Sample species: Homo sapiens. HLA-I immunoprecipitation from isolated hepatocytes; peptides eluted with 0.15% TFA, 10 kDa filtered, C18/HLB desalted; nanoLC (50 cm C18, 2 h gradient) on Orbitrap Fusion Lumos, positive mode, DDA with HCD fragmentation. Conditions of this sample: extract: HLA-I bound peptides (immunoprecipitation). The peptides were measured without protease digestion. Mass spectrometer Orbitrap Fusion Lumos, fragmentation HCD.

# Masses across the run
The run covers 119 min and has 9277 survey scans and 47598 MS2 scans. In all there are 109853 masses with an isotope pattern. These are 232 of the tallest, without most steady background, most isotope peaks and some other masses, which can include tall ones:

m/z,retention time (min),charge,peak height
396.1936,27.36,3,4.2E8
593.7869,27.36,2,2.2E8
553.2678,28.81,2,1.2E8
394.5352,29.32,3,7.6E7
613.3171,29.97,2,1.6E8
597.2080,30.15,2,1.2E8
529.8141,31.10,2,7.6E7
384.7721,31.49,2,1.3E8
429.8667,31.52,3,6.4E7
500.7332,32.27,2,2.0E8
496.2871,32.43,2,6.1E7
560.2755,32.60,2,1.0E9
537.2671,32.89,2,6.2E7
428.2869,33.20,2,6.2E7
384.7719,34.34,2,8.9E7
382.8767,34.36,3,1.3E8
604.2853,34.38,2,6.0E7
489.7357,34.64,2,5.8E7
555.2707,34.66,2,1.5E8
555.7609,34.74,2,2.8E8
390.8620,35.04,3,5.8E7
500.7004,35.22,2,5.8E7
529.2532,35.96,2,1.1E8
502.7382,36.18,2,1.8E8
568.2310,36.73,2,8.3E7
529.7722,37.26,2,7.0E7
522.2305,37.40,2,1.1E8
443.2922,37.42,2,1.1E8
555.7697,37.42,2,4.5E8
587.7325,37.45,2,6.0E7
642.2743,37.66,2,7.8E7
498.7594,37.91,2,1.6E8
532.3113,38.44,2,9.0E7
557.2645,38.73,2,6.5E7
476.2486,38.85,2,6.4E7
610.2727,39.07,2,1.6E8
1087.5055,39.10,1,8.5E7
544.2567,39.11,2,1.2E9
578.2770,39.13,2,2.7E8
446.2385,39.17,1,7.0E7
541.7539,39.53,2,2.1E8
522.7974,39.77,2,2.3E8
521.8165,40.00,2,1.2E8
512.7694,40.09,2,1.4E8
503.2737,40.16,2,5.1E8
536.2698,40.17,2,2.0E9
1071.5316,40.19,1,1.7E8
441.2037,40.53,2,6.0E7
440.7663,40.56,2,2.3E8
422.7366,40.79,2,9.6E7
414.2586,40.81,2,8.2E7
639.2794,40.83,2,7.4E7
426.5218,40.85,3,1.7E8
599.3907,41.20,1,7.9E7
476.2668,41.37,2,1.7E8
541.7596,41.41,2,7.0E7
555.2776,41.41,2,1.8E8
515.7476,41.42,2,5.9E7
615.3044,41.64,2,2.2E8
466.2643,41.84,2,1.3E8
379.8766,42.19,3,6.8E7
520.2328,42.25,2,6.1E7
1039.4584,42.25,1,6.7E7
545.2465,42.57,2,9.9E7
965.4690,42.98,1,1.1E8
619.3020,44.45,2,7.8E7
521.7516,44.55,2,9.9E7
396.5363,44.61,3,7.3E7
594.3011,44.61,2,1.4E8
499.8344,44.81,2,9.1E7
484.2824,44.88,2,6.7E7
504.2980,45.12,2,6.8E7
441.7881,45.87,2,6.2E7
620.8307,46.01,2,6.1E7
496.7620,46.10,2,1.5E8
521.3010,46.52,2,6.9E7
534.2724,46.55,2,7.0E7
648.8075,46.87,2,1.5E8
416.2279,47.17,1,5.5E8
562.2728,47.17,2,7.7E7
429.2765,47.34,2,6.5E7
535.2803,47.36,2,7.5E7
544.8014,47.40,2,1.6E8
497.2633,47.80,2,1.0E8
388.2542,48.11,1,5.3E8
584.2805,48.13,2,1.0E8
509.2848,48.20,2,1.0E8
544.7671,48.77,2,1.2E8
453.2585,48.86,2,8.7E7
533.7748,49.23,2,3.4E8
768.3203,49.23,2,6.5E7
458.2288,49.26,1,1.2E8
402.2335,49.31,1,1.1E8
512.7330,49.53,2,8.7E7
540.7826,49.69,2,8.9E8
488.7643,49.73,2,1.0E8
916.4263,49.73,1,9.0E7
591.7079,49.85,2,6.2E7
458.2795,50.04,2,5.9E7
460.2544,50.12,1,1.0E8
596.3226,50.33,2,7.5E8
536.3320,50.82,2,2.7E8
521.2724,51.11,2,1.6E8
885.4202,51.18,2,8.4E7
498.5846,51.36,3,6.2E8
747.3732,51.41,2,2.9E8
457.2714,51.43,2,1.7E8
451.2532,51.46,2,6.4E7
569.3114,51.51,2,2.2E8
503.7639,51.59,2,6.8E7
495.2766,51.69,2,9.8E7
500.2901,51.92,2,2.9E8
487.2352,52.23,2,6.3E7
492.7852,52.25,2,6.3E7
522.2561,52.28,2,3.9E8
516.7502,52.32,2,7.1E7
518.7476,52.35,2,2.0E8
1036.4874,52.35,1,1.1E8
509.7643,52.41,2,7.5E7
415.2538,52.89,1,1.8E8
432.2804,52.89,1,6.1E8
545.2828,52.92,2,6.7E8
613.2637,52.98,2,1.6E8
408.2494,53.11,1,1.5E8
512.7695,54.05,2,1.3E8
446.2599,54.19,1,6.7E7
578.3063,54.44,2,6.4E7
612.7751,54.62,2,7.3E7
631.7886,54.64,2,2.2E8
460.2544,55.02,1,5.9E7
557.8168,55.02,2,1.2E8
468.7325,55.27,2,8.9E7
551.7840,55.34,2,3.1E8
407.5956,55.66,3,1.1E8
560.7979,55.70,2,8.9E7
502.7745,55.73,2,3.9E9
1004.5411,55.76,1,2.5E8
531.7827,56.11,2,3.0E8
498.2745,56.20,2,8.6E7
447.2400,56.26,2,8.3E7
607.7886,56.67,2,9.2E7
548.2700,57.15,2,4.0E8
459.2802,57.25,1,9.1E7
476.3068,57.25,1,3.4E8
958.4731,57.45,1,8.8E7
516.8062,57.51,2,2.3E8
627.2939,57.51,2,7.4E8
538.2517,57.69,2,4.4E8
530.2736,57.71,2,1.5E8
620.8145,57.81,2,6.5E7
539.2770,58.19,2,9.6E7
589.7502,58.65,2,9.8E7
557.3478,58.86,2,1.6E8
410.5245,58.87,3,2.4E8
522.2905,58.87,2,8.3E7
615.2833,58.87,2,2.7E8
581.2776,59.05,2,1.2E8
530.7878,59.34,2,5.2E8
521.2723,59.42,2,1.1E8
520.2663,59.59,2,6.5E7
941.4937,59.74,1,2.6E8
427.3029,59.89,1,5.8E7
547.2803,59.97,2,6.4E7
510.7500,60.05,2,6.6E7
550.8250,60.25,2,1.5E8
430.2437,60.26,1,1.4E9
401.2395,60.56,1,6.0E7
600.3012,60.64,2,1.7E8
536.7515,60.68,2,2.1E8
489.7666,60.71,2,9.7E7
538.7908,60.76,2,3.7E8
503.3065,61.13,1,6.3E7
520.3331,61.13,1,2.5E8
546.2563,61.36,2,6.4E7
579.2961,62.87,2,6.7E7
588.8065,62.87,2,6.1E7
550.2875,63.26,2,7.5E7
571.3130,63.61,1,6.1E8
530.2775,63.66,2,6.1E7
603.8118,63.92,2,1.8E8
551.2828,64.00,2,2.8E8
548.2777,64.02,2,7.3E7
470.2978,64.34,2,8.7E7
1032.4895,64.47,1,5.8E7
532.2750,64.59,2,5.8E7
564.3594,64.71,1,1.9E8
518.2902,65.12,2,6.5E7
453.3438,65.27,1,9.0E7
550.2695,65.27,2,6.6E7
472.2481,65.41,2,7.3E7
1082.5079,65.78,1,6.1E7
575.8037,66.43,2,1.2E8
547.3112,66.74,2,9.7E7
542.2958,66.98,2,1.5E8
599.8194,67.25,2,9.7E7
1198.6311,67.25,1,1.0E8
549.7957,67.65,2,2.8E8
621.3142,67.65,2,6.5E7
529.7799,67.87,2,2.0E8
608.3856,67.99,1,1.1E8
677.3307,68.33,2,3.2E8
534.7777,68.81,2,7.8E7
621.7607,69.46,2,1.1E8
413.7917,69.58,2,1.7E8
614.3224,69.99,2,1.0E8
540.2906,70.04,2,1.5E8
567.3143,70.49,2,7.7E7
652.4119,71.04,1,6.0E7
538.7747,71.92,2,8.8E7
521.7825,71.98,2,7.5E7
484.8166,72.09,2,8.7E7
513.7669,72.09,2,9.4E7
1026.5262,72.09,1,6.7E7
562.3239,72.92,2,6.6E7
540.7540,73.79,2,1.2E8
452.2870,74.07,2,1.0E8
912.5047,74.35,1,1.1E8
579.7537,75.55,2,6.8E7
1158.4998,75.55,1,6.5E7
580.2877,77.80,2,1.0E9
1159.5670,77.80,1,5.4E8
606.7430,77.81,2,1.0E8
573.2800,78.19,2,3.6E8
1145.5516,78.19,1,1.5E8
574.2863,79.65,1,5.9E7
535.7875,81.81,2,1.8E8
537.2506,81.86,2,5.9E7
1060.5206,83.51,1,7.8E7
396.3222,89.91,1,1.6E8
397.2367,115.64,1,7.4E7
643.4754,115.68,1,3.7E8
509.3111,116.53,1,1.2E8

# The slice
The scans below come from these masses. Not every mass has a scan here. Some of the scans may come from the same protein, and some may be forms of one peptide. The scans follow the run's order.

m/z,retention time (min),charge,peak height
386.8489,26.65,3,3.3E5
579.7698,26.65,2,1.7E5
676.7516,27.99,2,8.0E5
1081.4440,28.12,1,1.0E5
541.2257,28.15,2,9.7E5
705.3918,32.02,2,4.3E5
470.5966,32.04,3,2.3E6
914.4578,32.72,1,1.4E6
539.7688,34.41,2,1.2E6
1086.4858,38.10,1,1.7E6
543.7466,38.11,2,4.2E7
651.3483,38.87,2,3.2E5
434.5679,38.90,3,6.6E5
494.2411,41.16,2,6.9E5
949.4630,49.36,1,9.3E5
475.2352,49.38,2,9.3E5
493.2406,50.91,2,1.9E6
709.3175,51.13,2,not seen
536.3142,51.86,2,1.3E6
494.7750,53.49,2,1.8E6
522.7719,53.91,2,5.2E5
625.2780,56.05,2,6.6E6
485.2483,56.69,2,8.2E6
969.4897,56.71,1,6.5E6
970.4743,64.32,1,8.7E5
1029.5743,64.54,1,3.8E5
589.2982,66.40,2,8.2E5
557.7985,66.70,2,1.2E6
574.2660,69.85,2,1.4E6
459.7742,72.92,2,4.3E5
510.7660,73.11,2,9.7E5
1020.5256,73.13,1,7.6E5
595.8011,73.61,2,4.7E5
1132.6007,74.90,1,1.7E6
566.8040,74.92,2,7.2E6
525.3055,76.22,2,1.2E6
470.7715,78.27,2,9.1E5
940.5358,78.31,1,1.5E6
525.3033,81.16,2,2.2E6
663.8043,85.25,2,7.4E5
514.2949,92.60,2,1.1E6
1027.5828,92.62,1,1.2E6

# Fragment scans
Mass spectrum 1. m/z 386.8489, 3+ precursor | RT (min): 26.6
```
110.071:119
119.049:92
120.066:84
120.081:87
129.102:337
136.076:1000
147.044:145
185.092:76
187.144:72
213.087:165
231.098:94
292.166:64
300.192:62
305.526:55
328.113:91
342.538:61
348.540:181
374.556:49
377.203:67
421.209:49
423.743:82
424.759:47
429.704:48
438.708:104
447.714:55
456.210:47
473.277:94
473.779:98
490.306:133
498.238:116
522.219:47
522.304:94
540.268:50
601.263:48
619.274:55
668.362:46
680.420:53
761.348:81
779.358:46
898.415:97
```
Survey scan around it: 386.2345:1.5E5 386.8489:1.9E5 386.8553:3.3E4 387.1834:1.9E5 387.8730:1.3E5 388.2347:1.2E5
Best hit: YPDDKYKET
Match probability: 99%
From: Delta-1-pyrroline-5-carboxylate dehydrogenase, mitochondrial (ALDH4A1, P30038)
Marked peaks:
* 120.066 = y1+
* 136.076 = Imm-Y
* 231.098 = y2-H2O+
* 328.113 = int PDD
* 377.203 = y3+
* 421.209 = int YKE
* 456.210 = int PDDK
* 498.238 = y8++
* 522.219 = int DDKY
* 540.268 = y4+
* 601.263 = b5-H2O+
* 619.274 = b5+
* 668.362 = y5+
* 898.415 = y7+

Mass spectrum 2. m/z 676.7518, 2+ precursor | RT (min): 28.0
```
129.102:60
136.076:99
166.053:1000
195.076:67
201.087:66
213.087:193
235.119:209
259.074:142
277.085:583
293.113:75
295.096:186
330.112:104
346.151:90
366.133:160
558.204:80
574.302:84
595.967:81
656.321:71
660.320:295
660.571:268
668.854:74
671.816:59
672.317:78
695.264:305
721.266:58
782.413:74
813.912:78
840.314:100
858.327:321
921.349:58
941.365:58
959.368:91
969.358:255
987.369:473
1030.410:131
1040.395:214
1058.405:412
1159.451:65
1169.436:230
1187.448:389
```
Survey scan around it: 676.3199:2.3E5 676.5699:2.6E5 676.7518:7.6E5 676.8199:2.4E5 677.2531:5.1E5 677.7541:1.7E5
Best hit: HPEDSEYEAEM[+15.9949]
Match probability: 99%
From: Ubiquitin carboxyl-terminal hydrolase 16 (USP16, Q9Y5T5)
Marked peaks:
* 136.076 = Imm-Y
* 166.053 = y1+
* 201.087 = int EA
* 235.119 = b2+
* 277.085 = y2-H2O+
* 293.113 = int EY
* 295.096 = y2+
* 346.151 = b3-H2O+
* 366.133 = y3+
* 558.204 = int PEDSE
* 695.264 = b6+
* 721.266 = int PEDSEY
* 840.314 = b7-H2O+
* 858.327 = b7+
* 959.368 = a8+
* 969.358 = b8-H2O+
* 987.369 = b8+
* 1030.410 = a9+
* 1040.395 = b9-H2O+
* 1058.405 = b9+
* 1159.451 = a10+
* 1169.436 = b10-H2O+
* 1187.448 = b10+

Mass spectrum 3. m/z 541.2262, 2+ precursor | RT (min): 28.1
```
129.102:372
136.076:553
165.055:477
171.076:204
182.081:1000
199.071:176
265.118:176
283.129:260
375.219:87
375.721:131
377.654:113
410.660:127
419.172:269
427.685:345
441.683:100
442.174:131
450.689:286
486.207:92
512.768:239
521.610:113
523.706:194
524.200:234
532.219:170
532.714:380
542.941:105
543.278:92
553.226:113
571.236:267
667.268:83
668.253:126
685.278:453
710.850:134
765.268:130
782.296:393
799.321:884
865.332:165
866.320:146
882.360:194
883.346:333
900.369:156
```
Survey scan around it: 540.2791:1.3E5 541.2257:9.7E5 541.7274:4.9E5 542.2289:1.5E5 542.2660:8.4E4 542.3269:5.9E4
Best hit: [-17.0265]-QSEKDNNTY
Match probability: 99%
From: Immunoglobulin superfamily member 6 (IGSF6, O95976)
Marked peaks:
* 136.076 = Imm-Y
* 171.076 = a2+
* 182.081 = y1+
* 199.071 = b2+
* 265.118 = y2-H2O+
* 283.129 = y2+
* 441.683 = b8-H2O++
* 442.174 = b8-NH3++
* 450.689 = b8++
* 532.219 = precursor-H2O++
* 532.714 = precursor-NH3++
* 553.226 = b5-H2O+
* 571.236 = b5+
* 667.268 = b6-H2O+
* 668.253 = b6-NH3+
* 685.278 = b6+
* 782.296 = b7-NH3+
* 799.321 = b7+
* 882.360 = b8-H2O+
* 883.346 = b8-NH3+
* 900.369 = b8+

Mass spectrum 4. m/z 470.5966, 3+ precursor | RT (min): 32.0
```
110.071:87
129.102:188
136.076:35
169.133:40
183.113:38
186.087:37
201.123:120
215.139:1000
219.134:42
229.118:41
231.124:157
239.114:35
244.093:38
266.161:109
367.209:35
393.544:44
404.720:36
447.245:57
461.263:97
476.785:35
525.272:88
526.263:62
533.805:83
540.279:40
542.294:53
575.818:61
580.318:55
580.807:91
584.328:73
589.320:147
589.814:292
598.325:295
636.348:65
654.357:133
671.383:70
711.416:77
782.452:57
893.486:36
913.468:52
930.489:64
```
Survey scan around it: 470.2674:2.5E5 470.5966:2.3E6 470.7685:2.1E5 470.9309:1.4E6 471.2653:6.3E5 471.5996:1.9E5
Best hit: KHTSSLKVANEPV
Match probability: 99%
From: Delta-1-pyrroline-5-carboxylate dehydrogenase, mitochondrial (ALDH4A1, P30038)
Marked peaks:
* 110.071 = Imm-H
* 183.113 = int SL-H2O
* 186.087 = int AN
* 201.123 = int SL
* 215.139 = y2+
* 239.114 = int HT
* 244.093 = int NE
* 266.161 = b2+
* 367.209 = b3+
* 476.785 = b9++
* 533.805 = b10++
* 589.320 = b11-H2O++
* 589.814 = b11-NH3++
* 598.325 = b11++
* 636.348 = b6-H2O+
* 654.357 = b6+
* 782.452 = b7+

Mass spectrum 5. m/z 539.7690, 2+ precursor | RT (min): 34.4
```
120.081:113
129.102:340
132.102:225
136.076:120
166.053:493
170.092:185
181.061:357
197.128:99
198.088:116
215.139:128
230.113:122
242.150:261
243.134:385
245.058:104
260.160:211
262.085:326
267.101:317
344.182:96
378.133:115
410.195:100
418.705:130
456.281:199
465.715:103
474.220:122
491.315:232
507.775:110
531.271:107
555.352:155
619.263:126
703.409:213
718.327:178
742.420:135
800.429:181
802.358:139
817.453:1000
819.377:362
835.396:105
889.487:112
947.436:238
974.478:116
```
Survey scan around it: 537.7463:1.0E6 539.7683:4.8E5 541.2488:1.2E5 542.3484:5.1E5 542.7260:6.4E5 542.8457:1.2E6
Best hit: NM[+15.9949]NSRVTQL
Match probability: 99%
From: Angiopoietin-related protein 1 (ANGPTL1, O95841) (or a close relative)
Marked peaks:
* 132.102 = y1+
* 198.088 = b2-CH4SO+
* 230.113 = int TQ
* 242.150 = y2-H2O+
* 243.134 = y2-NH3+
* 245.058 = b2-NH3+
* 260.160 = y2+
* 262.085 = b2+
* 344.182 = y3-NH3+
* 410.195 = b7++
* 474.220 = b8++
* 619.263 = b5+
* 703.409 = y6+
* 718.327 = b6+
* 800.429 = y7-NH3+
* 802.358 = b7-NH3+
* 817.453 = y7+
* 819.377 = b7+
* 947.436 = b8+

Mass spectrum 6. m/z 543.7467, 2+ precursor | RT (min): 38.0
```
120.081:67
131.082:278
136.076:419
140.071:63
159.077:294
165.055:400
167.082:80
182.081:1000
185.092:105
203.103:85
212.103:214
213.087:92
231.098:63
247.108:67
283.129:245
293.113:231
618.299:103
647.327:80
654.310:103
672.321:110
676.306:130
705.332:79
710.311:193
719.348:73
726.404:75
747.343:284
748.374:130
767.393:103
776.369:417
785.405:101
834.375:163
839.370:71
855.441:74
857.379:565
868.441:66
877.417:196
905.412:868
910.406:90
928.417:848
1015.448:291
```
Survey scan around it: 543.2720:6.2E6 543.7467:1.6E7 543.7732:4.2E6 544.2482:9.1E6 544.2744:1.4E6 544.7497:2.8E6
Best hit: ASAFRNEEY
Match probability: 99%
From: Alpha-1-acid glycoprotein 1 (ORM1, P02763) (or a close relative)
Marked peaks:
* 120.081 = Imm-F
* 131.082 = a2+
* 136.076 = Imm-Y
* 159.077 = b2+
* 182.081 = y1+
* 212.103 = b3-H2O+
* 293.113 = y2-H2O+
* 647.327 = b6+
* 710.311 = y5+
* 748.374 = a7+
* 776.369 = b7+
* 839.370 = y6-H2O+
* 857.379 = y6+
* 877.417 = a8+
* 905.412 = b8+
* 910.406 = y7-H2O+
* 928.417 = y7+
* 1015.448 = y8+

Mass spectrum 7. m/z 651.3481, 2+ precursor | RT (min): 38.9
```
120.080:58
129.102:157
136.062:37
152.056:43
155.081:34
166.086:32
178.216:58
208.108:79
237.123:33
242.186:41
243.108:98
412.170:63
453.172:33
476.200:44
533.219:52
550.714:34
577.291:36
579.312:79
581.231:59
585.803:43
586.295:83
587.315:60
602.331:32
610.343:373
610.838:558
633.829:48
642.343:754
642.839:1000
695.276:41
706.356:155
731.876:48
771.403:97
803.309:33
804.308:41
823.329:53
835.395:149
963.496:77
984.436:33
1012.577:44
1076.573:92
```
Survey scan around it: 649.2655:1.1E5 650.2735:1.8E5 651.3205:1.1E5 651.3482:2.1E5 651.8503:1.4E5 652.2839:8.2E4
Best hit: QPLKEGVRDM[+15.9949]L
Match probability: 99%
From: Small G protein signaling modulator 3 (SGSM3, Q96HU1)
Marked peaks:
* 208.108 = b2-H2O+
* 242.186 = int LK
* 577.291 = b10-NH3++
* 579.312 = b5-NH3+
* 585.803 = b10++
* 587.315 = y10++
* 642.343 = precursor-H2O++
* 642.839 = precursor-NH3++
* 706.356 = y6+
* 771.403 = y7-CH4SO+
* 835.395 = y7+
* 963.496 = y8+
* 1012.577 = y9-CH4SO+
* 1076.573 = y9+

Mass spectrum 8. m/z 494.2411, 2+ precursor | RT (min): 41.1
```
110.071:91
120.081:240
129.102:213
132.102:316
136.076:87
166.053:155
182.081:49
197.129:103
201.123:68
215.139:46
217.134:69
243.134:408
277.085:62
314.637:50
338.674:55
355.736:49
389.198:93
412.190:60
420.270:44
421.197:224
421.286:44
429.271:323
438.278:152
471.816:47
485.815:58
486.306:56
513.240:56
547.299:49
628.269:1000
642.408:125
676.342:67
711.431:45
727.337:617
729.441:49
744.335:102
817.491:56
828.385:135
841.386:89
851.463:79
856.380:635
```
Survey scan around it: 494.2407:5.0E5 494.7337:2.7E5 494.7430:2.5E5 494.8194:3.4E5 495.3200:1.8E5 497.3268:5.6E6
Best hit: RPSGDDVEL
Match probability: 98%
From: (E3-independent) E2 ubiquitin-conjugating enzyme (UBE2O, Q9C0C9)
Marked peaks:
* 132.102 = y1+
* 243.134 = y2-H2O+
* 314.637 = b6++
* 513.240 = b5+
* 628.269 = b6+
* 727.337 = b7+
* 828.385 = a8+
* 856.380 = b8+

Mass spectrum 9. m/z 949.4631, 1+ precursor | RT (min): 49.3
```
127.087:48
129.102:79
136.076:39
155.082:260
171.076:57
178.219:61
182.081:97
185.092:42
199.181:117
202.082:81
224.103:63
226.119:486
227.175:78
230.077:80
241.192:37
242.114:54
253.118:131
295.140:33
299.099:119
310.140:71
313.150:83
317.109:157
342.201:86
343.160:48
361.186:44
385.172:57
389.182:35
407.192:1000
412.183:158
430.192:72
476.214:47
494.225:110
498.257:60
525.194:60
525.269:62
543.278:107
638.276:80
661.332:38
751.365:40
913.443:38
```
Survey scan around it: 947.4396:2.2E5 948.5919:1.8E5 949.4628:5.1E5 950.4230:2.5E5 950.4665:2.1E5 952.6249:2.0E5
Best hit: ILDNSPGAY
Match probability: 99%
From: CTD nuclear envelope phosphatase 1 (CTDNEP1, O95476)
Marked peaks:
* 127.087 = int PG-CO
* 136.076 = Imm-Y
* 155.082 = int PG
* 182.081 = y1+
* 185.092 = int SP
* 199.181 = a2+
* 202.082 = int NS
* 224.103 = int SPG-H2O
* 226.119 = int PGA
* 227.175 = b2+
* 230.077 = int DN
* 242.114 = int SPG
* 253.118 = y2+
* 299.099 = int DNS-H2O
* 310.140 = y3+
* 313.150 = int SPGA
* 317.109 = int DNS
* 342.201 = b3+
* 343.160 = int LDN
* 389.182 = y4-H2O+
* 407.192 = y4+
* 430.192 = int LDNS
* 476.214 = y5-H2O+
* 494.225 = y5+
* 525.269 = b5-H2O+
* 543.278 = b5+
* 751.365 = b8-NH3+

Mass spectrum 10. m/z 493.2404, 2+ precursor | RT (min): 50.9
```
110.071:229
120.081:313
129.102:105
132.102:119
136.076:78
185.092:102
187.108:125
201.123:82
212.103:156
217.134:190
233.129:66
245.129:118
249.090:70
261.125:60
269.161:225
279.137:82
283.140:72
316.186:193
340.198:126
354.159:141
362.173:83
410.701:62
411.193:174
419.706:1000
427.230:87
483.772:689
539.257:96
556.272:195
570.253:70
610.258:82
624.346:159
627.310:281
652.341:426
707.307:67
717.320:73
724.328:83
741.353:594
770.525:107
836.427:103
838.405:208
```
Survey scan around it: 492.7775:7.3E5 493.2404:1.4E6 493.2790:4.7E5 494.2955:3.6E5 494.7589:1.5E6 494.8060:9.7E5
Best hit: FPNASEAHL
Match probability: 99%
From: Double-stranded RNA-specific editase 1 (ADARB1, P78563)
Marked peaks:
* 110.071 = Imm-H
* 120.081 = Imm-F
* 132.102 = y1+
* 212.103 = int PN
* 217.134 = a2+
* 245.129 = b2+
* 269.161 = y2+
* 283.140 = int PNA
* 340.198 = y3+
* 362.173 = y7-H2O++
* 410.701 = y8-H2O++
* 411.193 = y8-NH3++
* 419.706 = y8++
* 556.272 = y5+
* 570.253 = int PNASEA
* 627.310 = y6+
* 717.320 = b7+
* 724.328 = y7-NH3+
* 741.353 = y7+
* 838.405 = y8+

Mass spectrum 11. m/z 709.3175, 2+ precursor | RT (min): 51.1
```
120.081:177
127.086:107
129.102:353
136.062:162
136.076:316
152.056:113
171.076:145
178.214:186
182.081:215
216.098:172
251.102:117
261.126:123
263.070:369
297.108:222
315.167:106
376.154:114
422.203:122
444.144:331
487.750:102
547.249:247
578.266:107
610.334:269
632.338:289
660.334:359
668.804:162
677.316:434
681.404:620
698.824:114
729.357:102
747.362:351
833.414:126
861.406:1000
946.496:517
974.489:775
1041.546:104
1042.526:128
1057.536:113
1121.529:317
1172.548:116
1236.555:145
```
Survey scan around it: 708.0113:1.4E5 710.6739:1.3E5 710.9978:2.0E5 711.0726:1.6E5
Best hit: RTDSSISNLM[+15.9949]DY
Match probability: 99%
From: E3 ubiquitin-protein ligase MARCHF7 (MARCHF7, Q9H992)
Marked peaks:
* 136.076 = Imm-Y
* 182.081 = y1+
* 261.126 = int LM[+15.9949]
* 263.070 = int M[+15.9949]D
* 297.108 = y2+
* 315.167 = int ISN
* 376.154 = int LM[+15.9949]D
* 422.203 = b8-H2O++
* 444.144 = y3+
* 487.750 = b9++
* 547.249 = b5+
* 632.338 = a6+
* 660.334 = b6+
* 677.316 = precursor-CH4SO++
* 729.357 = b7-H2O+
* 747.362 = b7+
* 833.414 = a8+
* 861.406 = b8+
* 946.496 = a9+
* 974.489 = b9+
* 1121.529 = b10+
* 1172.548 = b11-CH4SO+
* 1236.555 = b11+

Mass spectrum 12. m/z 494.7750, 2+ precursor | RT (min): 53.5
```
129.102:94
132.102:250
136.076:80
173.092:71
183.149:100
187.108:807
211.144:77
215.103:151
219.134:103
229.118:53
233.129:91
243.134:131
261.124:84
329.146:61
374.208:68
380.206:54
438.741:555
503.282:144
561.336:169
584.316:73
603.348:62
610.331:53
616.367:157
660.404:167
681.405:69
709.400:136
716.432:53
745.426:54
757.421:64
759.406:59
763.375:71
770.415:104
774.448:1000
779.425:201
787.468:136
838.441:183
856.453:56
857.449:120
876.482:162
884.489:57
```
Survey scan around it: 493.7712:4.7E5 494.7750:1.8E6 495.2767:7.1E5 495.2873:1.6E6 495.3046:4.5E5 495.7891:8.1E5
Best hit: DVNVRVSSL
Match probability: 99%
From: HEAT repeat-containing protein 6 (HEATR6, Q6AI08)
Marked peaks:
* 132.102 = y1+
* 187.108 = a2+
* 215.103 = b2+
* 219.134 = y2+
* 329.146 = b3+
* 561.336 = y5+
* 584.316 = b5+
* 660.404 = y6+
* 757.421 = y7-NH3+
* 770.415 = b7+
* 774.448 = y7+
* 857.449 = b8+
Looks chimeric with: EAAIRSVEL, charge 2, m/z 494.28; its peaks: y5+ 603.348, y6+ 716.432, y7+ 787.468, b8+ 856.453

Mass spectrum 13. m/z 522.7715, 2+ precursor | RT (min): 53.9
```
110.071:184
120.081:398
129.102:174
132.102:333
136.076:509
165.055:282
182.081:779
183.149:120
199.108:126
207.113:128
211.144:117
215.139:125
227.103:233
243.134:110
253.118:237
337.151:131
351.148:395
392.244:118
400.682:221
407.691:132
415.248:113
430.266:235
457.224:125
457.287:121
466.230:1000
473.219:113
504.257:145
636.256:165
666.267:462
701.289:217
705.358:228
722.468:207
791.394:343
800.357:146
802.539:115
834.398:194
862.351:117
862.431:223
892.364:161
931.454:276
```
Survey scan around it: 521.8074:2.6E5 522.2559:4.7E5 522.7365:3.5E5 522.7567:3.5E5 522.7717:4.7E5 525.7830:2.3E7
Best hit: IPESYSHVL
Match probability: 99%
From: BLOC-2 complex member HPS5 (HPS5, Q9UPZ3)
Marked peaks:
* 110.071 = Imm-H
* 132.102 = y1+
* 136.076 = Imm-Y
* 183.149 = a2+
* 211.144 = b2+
* 407.691 = b7++
* 457.224 = b8++
* 466.230 = y8++
* 701.289 = int PESYSH
* 705.358 = y6+
* 834.398 = y7+
* 931.454 = y8+

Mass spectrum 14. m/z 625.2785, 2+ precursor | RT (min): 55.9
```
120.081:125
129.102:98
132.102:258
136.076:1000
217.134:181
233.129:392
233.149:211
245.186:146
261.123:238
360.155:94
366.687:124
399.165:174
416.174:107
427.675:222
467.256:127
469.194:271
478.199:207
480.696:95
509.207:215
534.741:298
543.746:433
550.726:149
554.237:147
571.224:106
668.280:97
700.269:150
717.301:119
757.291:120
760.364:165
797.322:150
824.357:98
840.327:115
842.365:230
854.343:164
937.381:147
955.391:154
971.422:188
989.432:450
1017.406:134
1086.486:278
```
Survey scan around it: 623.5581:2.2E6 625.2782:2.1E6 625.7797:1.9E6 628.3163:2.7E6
Best hit: YPFDGHNEGTL
Match probability: 99%
From: Formin-binding protein 1-like (FNBP1L, Q5T0N5)
Marked peaks:
* 120.081 = Imm-F
* 132.102 = y1+
* 136.076 = Imm-Y
* 233.129 = a2+
* 233.149 = y2+
* 261.123 = b2+
* 360.155 = int PFD
* 416.174 = b7++
* 480.696 = b8++
* 509.207 = b9++
* 534.741 = y10-H2O++
* 543.746 = y10++
* 550.726 = b10-H2O++
* 554.237 = int PFDGH
* 668.280 = int PFDGHN
* 717.301 = b6+
* 824.357 = y8-H2O+
* 842.365 = y8+
* 971.422 = y9-H2O+
* 989.432 = y9+
* 1017.406 = b9+
* 1086.486 = y10+

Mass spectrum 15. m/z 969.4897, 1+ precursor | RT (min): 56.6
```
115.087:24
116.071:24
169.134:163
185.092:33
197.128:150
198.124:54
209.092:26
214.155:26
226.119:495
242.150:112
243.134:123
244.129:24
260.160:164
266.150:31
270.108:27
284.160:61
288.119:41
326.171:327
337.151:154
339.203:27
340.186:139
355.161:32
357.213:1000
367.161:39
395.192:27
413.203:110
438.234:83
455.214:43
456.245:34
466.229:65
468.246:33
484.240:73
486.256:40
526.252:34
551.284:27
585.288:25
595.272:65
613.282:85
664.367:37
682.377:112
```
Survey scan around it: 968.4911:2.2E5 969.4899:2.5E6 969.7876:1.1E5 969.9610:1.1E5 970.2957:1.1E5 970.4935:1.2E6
Best hit: EASPVEPQL
Match probability: 99%
From: Protein PRRC2A (PRRC2A, P48634)
Marked peaks:
* 169.134 = int PV-CO
* 185.092 = int SP
* 197.128 = int PV
* 198.124 = int PQ-CO
* 226.119 = int PQ
* 242.150 = y2-H2O+
* 260.160 = y2+
* 266.150 = int SPV-H2O
* 284.160 = int SPV
* 288.119 = b3+
* 326.171 = int PVE
* 337.151 = int EPQ-H2O
* 339.203 = y3-H2O+
* 355.161 = int EPQ
* 357.213 = y3+
* 367.161 = b4-H2O+
* 413.203 = int SPVE
* 456.245 = a5+
* 466.229 = b5-H2O+
* 468.246 = y4-H2O+
* 484.240 = b5+
* 486.256 = y4+
* 551.284 = int PVEPQ
* 585.288 = a6+
* 595.272 = b6-H2O+
* 613.282 = b6+
* 664.367 = y6-H2O+
* 682.377 = y6+

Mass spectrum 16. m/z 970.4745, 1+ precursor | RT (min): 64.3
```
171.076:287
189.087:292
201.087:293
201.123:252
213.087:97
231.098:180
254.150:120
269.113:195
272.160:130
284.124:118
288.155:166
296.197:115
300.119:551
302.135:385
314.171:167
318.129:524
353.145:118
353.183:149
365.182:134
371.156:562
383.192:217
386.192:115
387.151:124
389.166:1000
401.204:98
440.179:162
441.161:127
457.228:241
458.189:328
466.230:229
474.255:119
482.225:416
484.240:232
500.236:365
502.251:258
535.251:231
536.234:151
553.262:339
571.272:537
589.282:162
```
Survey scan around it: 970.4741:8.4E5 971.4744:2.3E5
Best hit: STEALSLSY
Match probability: 99%
From: Mediator of RNA polymerase II transcription subunit 18 (MED18, Q9BUE0)
Marked peaks:
* 189.087 = b2+
* 254.150 = int ALS-H2O
* 269.113 = y2+
* 272.160 = int ALS
* 284.124 = int TEA-H2O
* 288.155 = int SLS
* 302.135 = int TEA
* 314.171 = int EAL
* 318.129 = b3+
* 371.156 = b4-H2O+
* 389.166 = b4+
* 401.204 = int EALS
* 474.255 = a5+
* 484.240 = b5-H2O+
* 502.251 = b5+
* 571.272 = b6-H2O+
* 589.282 = b6+

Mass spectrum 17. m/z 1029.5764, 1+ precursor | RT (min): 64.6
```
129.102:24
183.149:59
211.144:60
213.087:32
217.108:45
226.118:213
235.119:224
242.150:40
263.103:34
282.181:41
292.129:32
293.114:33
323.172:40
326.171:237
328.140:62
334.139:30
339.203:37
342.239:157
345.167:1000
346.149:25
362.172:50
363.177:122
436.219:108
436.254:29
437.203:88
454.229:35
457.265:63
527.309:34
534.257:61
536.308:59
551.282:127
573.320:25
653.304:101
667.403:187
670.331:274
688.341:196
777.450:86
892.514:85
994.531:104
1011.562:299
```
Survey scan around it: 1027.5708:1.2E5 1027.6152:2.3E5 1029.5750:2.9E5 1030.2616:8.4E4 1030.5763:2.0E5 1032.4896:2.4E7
Best hit: HPQPIDPLL
Match probability: 99%
From: Cullin-associated NEDD8-dissociated protein 1 (CAND1, Q86VP6)
Marked peaks:
* 235.119 = b2+
* 323.172 = int PQP
* 326.171 = int PID
* 339.203 = int QPI
* 342.239 = y3+
* 363.177 = b3+
* 436.254 = int PQPI
* 454.229 = int QPID
* 457.265 = y4+
* 536.308 = int PIDPL
* 551.282 = int PQPID
* 573.320 = b5+
* 667.403 = y6+
* 670.331 = b6-H2O+
* 688.341 = b6+
* 777.450 = y7-H2O+
* 892.514 = y8+
* 1011.562 = precursor-H2O+

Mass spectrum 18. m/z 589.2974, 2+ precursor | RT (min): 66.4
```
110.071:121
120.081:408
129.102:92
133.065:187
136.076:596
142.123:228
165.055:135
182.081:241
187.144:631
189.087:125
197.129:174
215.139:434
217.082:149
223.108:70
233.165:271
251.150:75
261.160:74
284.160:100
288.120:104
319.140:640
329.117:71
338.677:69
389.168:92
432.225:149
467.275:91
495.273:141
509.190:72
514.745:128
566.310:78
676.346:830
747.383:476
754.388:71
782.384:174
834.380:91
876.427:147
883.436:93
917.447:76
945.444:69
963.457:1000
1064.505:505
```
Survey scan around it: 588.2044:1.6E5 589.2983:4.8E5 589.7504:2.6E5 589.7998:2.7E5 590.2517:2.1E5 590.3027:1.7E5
Best hit: ITSEAPFLHY
Match probability: 99%
From: Coronin-1A (CORO1A, P31146)
Marked peaks:
* 110.071 = Imm-H
* 120.081 = Imm-F
* 136.076 = Imm-Y
* 182.081 = y1+
* 187.144 = a2+
* 189.087 = int TS
* 197.129 = b2-H2O+
* 215.139 = b2+
* 217.082 = int SE
* 233.165 = int FL-CO
* 251.150 = int LH
* 261.160 = int FL
* 284.160 = b3-H2O+
* 288.120 = int SEA
* 319.140 = y2+
* 338.677 = y5++
* 389.168 = int TSEA
* 432.225 = y3+
* 495.273 = int PFLH
* 676.346 = y5+
* 747.383 = y6+
* 876.427 = y7+
* 945.444 = y8-H2O+
* 963.457 = y8+
* 1064.505 = y9+

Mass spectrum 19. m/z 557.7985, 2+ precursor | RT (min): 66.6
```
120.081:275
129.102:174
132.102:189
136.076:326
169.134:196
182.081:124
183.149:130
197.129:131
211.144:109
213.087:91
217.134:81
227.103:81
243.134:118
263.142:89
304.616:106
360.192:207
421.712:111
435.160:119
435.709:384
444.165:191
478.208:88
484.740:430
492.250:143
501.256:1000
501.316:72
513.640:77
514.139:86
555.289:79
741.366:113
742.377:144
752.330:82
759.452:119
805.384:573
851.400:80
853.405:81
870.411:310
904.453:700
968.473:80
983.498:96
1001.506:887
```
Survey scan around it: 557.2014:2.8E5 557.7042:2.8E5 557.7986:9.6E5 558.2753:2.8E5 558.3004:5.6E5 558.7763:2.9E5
Best hit: IPVSRDWEL
Match probability: 99%
From: Protein PRRC2A (PRRC2A, P48634)
Marked peaks:
* 132.102 = y1+
* 169.134 = int PV-CO
* 183.149 = a2+
* 197.129 = int PV
* 211.144 = b2+
* 243.134 = y2-H2O+
* 492.250 = b8++
* 501.256 = y8++
* 555.289 = int PVSRD
* 741.366 = int PVSRDW
* 805.384 = y6+
* 904.453 = y7+
* 983.498 = b8+
* 1001.506 = y8+

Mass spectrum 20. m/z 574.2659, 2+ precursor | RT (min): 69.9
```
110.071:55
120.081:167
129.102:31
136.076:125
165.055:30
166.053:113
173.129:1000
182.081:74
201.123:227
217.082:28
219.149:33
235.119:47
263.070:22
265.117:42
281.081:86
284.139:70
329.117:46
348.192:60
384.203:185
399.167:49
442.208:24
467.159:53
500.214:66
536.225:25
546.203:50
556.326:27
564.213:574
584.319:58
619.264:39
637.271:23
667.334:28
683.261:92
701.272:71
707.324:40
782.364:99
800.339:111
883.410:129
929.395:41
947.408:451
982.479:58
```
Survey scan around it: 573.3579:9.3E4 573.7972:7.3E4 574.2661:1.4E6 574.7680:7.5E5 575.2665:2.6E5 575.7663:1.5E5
Best hit: SLFVHPWDM[+15.9949]
Match probability: 99%
From: 2-amino-3-carboxymuconate-6-semialdehyde decarboxylase (ACMSD, Q8TDX5)
Marked peaks:
* 110.071 = Imm-H
* 120.081 = Imm-F
* 166.053 = y1+
* 173.129 = a2+
* 201.123 = b2+
* 217.082 = y2-CH4SO+
* 235.119 = int HP
* 263.070 = y2-H2O+
* 281.081 = y2+
* 284.139 = int PW
* 348.192 = b3+
* 384.203 = int FVH
* 399.167 = int PWD
* 467.159 = y3+
* 500.214 = y4-CH4SO+
* 536.225 = int HPWD
* 546.203 = y4-H2O+
* 556.326 = a5+
* 564.213 = y4+
* 584.319 = b5+
* 637.271 = y5-CH4SO+
* 683.261 = y5-H2O+
* 701.272 = y5+
* 800.339 = y6+
* 883.410 = y7-CH4SO+
* 929.395 = y7-H2O+
* 947.408 = y7+
* 982.479 = b8+

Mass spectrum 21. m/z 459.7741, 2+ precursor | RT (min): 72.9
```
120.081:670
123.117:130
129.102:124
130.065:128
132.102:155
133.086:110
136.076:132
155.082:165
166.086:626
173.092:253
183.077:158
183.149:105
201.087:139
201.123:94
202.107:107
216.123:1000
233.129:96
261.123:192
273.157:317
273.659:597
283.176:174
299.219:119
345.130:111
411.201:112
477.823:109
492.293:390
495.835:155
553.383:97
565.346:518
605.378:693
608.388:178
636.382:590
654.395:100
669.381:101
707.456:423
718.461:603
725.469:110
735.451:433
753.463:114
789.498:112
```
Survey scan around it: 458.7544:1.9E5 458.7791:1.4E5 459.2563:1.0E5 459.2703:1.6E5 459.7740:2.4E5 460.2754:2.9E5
Best hit: EALLRAVF
Match probability: 99%
From: Uncharacterized protein C2orf72 (C2orf72, A6NCS6) (or a close relative)
Marked peaks:
* 120.081 = Imm-F
* 166.086 = y1+
* 173.092 = a2+
* 183.077 = b2-H2O+
* 201.087 = b2+
* 283.176 = b5-H2O++
* 492.293 = y4+
* 565.346 = b5-H2O+
* 605.378 = y5+
* 636.382 = b6-H2O+
* 654.395 = b6+
* 718.461 = y6+
* 725.469 = a7+
* 735.451 = b7-H2O+
* 753.463 = b7+
* 789.498 = y7+

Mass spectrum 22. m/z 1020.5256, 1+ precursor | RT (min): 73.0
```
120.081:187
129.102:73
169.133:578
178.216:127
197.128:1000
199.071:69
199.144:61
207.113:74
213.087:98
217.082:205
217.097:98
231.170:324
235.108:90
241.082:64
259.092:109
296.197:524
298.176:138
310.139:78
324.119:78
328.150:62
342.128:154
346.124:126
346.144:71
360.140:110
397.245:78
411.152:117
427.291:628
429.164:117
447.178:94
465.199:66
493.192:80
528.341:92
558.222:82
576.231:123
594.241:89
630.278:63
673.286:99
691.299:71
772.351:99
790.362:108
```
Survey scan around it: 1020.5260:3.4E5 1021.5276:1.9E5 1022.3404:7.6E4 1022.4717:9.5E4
Best hit: FSEETPVVL
Match probability: 99%
From: Renin receptor (ATP6AP2, O75787)
Marked peaks:
* 120.081 = Imm-F
* 207.113 = a2+
* 231.170 = y2+
* 235.108 = b2+
* 296.197 = int PVV
* 298.176 = int TPV
* 310.139 = int ETP-H2O
* 328.150 = int ETP
* 342.128 = int EET-H2O
* 346.124 = int SEE
* 360.140 = int EET
* 397.245 = int TPVV
* 427.291 = y4+
* 465.199 = a4+
* 493.192 = b4+
* 528.341 = y5+
* 576.231 = b5-H2O+
* 594.241 = b5+
* 673.286 = b6-H2O+
* 691.299 = b6+
* 772.351 = b7-H2O+
* 790.362 = b7+

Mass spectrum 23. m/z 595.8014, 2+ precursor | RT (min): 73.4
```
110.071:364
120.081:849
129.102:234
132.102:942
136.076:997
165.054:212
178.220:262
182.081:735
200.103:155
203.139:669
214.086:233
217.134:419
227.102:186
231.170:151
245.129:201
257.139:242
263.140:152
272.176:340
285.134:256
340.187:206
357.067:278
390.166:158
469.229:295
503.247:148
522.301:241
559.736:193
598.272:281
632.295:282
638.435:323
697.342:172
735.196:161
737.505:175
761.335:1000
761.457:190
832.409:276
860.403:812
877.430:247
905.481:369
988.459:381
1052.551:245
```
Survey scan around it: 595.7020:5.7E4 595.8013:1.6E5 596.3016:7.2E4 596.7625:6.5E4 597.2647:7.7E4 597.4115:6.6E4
Best hit: YPEIEEVQAL
Match probability: 99%
From: Deoxyuridine 5'-triphosphate nucleotidohydrolase, mitochondrial (DUT, P33316)
Marked peaks:
* 132.102 = y1+
* 136.076 = Imm-Y
* 203.139 = y2+
* 340.187 = int PEI
* 390.166 = b3+
* 469.229 = int PEIE
* 503.247 = b4+
* 598.272 = int PEIEE
* 632.295 = b5+
* 697.342 = int PEIEEV
* 761.335 = b6+
* 832.409 = a7+
* 860.403 = b7+
* 988.459 = b8+

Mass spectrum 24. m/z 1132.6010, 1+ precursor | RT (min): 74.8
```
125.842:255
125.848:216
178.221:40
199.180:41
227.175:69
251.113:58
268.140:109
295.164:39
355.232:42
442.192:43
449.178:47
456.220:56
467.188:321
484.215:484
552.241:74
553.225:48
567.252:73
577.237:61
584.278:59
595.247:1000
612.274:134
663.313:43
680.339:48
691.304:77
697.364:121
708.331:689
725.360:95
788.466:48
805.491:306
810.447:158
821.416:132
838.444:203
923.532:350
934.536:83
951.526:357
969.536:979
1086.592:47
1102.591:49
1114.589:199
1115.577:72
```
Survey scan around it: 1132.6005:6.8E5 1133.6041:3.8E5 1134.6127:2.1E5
Best hit: [-17.0265]-QSERQLLLY
Match probability: 99%
From: Coronin-7 (CORO7, P57737)
Marked peaks:
* 199.180 = int LL-CO
* 227.175 = int LL
* 295.164 = y2+
* 355.232 = int QLL
* 456.220 = a4+
* 467.188 = b4-NH3+
* 484.215 = b4+
* 584.278 = a5+
* 595.247 = b5-NH3+
* 612.274 = b5+
* 697.364 = a6+
* 708.331 = b6-NH3+
* 725.360 = b6+
* 788.466 = y6-NH3+
* 805.491 = y6+
* 810.447 = a7+
* 821.416 = b7-NH3+
* 838.444 = b7+
* 923.532 = a8+
* 934.536 = y7+
* 951.526 = b8+
* 1114.589 = precursor-H2O+
* 1115.577 = precursor-NH3+

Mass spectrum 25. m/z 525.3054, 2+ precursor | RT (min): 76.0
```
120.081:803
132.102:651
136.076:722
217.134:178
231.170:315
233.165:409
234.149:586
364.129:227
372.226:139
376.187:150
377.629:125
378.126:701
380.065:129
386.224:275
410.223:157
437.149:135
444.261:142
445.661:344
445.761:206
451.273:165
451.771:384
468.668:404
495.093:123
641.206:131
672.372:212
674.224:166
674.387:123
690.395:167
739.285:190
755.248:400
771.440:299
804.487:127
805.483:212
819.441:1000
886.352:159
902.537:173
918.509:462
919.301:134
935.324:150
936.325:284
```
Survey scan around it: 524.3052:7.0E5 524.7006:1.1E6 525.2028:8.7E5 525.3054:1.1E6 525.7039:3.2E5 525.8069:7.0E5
Best hit: FPAKFVEVL
Match probability: 99%
From: Small G protein signaling modulator 3 (SGSM3, Q96HU1)
Marked peaks:
* 120.081 = Imm-F
* 132.102 = y1+
* 217.134 = a2+
* 231.170 = y2+
* 376.187 = int FVE
* 410.223 = b7++
* 444.261 = b4+
* 451.771 = y8++
* 672.372 = int PAKFVE
* 690.395 = b6+
* 805.483 = y7+
* 819.441 = b7+
* 902.537 = y8+
* 918.509 = b8+

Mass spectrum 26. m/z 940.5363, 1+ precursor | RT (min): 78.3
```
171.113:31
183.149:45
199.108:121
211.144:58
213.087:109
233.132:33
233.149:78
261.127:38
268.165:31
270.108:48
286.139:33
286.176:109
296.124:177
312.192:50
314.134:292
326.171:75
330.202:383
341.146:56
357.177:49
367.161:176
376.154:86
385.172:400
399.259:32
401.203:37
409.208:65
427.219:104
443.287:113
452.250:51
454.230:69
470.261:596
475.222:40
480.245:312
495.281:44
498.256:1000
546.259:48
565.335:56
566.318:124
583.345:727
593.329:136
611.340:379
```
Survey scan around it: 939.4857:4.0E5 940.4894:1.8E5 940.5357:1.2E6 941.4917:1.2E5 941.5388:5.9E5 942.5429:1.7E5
Best hit: LPDTALPTL
Match probability: 99%
From: Coronin-7 (CORO7, P57737)
Marked peaks:
* 171.113 = int PT-CO
* 183.149 = a2+
* 199.108 = int PT
* 211.144 = b2+
* 213.087 = int PD
* 233.149 = y2+
* 268.165 = int TAL-H2O
* 286.176 = int TAL
* 296.124 = int PDT-H2O
* 312.192 = y3-H2O+
* 314.134 = int PDT
* 326.171 = b3+
* 330.202 = y3+
* 385.172 = int PDTA
* 401.203 = int DTAL
* 409.208 = b4-H2O+
* 427.219 = b4+
* 443.287 = y4+
* 470.261 = a5+
* 480.245 = b5-H2O+
* 498.256 = b5+
* 583.345 = a6+
* 593.329 = b6-H2O+
* 611.340 = b6+

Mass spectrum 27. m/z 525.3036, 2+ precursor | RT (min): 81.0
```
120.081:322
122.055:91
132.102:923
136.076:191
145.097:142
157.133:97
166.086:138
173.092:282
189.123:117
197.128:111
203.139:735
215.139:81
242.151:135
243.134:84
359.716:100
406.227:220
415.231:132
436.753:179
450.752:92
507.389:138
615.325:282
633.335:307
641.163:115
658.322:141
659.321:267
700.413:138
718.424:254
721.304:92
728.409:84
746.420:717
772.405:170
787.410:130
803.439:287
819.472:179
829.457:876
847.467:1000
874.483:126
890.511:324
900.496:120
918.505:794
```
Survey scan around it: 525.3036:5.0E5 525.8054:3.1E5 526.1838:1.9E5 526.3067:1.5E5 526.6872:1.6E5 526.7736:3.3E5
Best hit: ELRSFLTAL
Match probability: 99%
From: Immunoglobulin superfamily member 6 (IGSF6, O95976)
Marked peaks:
* 120.081 = Imm-F
* 132.102 = y1+
* 145.097 = int TA-CO
* 173.092 = int TA
* 203.139 = y2+
* 215.139 = a2+
* 243.134 = b2+
* 415.231 = b7-H2O++
* 450.752 = b8-H2O++
* 615.325 = b5-H2O+
* 633.335 = b5+
* 718.424 = a6+
* 728.409 = b6-H2O+
* 746.420 = b6+
* 819.472 = a7+
* 829.457 = b7-H2O+
* 847.467 = b7+
* 890.511 = a8+
* 900.496 = b8-H2O+
* 918.505 = b8+

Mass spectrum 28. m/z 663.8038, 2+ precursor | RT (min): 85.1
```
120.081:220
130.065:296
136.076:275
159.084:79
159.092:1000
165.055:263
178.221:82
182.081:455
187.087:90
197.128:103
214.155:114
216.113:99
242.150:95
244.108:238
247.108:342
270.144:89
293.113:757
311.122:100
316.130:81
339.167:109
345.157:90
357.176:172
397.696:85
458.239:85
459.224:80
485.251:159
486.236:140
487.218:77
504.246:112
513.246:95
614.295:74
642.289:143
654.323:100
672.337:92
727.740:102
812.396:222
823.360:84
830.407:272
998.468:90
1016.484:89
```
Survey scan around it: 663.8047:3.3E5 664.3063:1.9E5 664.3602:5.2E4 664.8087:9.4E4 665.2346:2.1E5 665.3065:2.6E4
Best hit: QIDFPATGWEY
Match probability: 99%
From: Phosphatidylinositol 3-kinase C2 domain-containing subunit gamma (PIK3C2G, O75747)
Marked peaks:
* 120.081 = Imm-F
* 136.076 = Imm-Y
* 159.092 = Imm-W
* 182.081 = y1+
* 214.155 = a2+
* 216.113 = int GW-CO
* 242.150 = b2+
* 244.108 = int GW
* 270.144 = int PAT
* 293.113 = y2-H2O+
* 311.122 = y2+
* 316.130 = int WE
* 339.167 = b3-H2O+
* 345.157 = int TGW
* 357.176 = b3+
* 486.236 = b4-H2O+
* 487.218 = b4-NH3+
* 504.246 = b4+
* 513.246 = int PATGW
* 642.289 = int PATGWE
* 654.323 = b6-H2O+
* 672.337 = b6+
* 812.396 = b8-H2O+
* 823.360 = y7+
* 830.407 = b8+
* 998.468 = b9-H2O+
* 1016.484 = b9+

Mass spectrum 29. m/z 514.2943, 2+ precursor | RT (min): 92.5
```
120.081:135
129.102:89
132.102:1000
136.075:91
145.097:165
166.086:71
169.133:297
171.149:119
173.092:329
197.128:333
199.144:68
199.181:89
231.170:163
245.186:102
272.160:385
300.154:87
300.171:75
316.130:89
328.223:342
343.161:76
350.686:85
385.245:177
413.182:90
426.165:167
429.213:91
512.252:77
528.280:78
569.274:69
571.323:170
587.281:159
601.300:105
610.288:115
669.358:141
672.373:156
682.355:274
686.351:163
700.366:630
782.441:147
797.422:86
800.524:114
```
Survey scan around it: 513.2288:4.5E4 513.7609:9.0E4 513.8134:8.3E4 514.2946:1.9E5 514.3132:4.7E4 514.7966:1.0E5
Best hit: TAVIWEPVL
Match probability: 99%
From: Coronin-7 (CORO7, P57737)
Marked peaks:
* 132.102 = y1+
* 145.097 = a2+
* 169.133 = int PV-CO
* 173.092 = b2+
* 197.128 = int PV
* 231.170 = y2+
* 272.160 = b3+
* 300.171 = int IW
* 316.130 = int WE
* 328.223 = y3+
* 385.245 = b4+
* 413.182 = int WEP
* 429.213 = int IWE
* 512.252 = int WEPV
* 528.280 = int VIWE
* 571.323 = b5+
* 672.373 = a6+
* 682.355 = b6-H2O+
* 700.366 = b6+
* 797.422 = b7+

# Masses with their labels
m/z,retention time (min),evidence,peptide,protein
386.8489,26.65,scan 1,YPDDKYKET,ALDH4A1
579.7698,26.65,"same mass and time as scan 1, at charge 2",YPDDKYKET,ALDH4A1
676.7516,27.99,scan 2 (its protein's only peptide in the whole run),HPEDSEYEAEM[+15.9949],USP16 (rests on one peptide)
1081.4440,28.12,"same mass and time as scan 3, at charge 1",[-17.0265]-QSEKDNNTY,IGSF6
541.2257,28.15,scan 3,[-17.0265]-QSEKDNNTY,IGSF6
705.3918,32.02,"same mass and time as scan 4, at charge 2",KHTSSLKVANEPV,ALDH4A1
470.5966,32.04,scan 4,KHTSSLKVANEPV,ALDH4A1
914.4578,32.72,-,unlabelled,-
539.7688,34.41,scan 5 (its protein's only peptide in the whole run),NM[+15.9949]NSRVTQL,ANGPTL1 (or a close relative) (rests on one peptide)
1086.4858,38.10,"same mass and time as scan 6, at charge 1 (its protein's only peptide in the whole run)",ASAFRNEEY,ORM1 (or a close relative) (rests on one peptide)
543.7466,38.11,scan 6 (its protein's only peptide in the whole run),ASAFRNEEY,ORM1 (or a close relative) (rests on one peptide)
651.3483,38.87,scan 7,QPLKEGVRDM[+15.9949]L,SGSM3
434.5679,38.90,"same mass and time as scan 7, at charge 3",QPLKEGVRDM[+15.9949]L,SGSM3
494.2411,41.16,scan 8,RPSGDDVEL,UBE2O
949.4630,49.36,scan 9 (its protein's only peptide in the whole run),ILDNSPGAY,CTDNEP1 (rests on one peptide)
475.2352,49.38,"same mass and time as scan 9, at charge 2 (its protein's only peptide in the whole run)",ILDNSPGAY,CTDNEP1 (rests on one peptide)
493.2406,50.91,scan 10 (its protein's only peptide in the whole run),FPNASEAHL,ADARB1 (rests on one peptide)
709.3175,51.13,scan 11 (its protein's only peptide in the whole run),RTDSSISNLM[+15.9949]DY,MARCHF7 (rests on one peptide)
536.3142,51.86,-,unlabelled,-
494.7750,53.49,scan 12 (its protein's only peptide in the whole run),DVNVRVSSL,HEATR6 (rests on one peptide)
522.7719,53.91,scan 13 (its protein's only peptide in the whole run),IPESYSHVL,HPS5 (rests on one peptide)
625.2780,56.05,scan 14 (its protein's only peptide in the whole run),YPFDGHNEGTL,FNBP1L (rests on one peptide)
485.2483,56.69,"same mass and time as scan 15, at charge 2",EASPVEPQL,PRRC2A
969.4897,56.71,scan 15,EASPVEPQL,PRRC2A
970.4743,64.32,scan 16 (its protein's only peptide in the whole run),STEALSLSY,MED18 (rests on one peptide)
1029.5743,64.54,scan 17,HPQPIDPLL,CAND1
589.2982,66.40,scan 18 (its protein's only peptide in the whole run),ITSEAPFLHY,CORO1A (rests on one peptide)
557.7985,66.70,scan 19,IPVSRDWEL,PRRC2A
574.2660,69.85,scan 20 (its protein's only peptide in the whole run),SLFVHPWDM[+15.9949],ACMSD (rests on one peptide)
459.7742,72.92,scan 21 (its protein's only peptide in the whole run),EALLRAVF,C2orf72 (or a close relative) (rests on one peptide)
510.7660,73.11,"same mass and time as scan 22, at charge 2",FSEETPVVL,ATP6AP2
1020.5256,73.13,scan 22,FSEETPVVL,ATP6AP2
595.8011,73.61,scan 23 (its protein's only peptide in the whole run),YPEIEEVQAL,DUT (rests on one peptide)
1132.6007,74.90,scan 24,[-17.0265]-QSERQLLLY,CORO7
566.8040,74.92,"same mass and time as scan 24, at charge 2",[-17.0265]-QSERQLLLY,CORO7
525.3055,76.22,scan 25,FPAKFVEVL,SGSM3
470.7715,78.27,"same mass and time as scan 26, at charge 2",LPDTALPTL,CORO7
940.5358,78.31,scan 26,LPDTALPTL,CORO7
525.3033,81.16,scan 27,ELRSFLTAL,IGSF6
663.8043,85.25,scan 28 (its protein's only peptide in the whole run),QIDFPATGWEY,PIK3C2G (rests on one peptide)
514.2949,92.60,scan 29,TAVIWEPVL,CORO7
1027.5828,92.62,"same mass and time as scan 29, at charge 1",TAVIWEPVL,CORO7

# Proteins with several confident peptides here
- Scans 1 and 4: 2 peptides of Delta-1-pyrroline-5-carboxylate dehydrogenase, mitochondrial (ALDH4A1, P30038). These scans cover residues 25-37 and 458-466 of its 563 residues.
- Scans 3 and 27: 2 peptides of Immunoglobulin superfamily member 6 (IGSF6, O95976). These scans cover residues 150-158 and 221-229 of its 241 residues.
- Scans 7 and 25: 2 peptides of Small G protein signaling modulator 3 (SGSM3, Q96HU1). These scans cover residues 529-537 and 727-737 of its 749 residues.
- Scans 15 and 19: 2 peptides of Protein PRRC2A (PRRC2A, P48634). These scans cover residues 585-593 and 1793-1801 of its 2157 residues.
- Scans 24, 26 and 29: 3 peptides of Coronin-7 (CORO7, P57737). These scans cover residues 533-541, 704-712 and 831-839 of its 925 residues.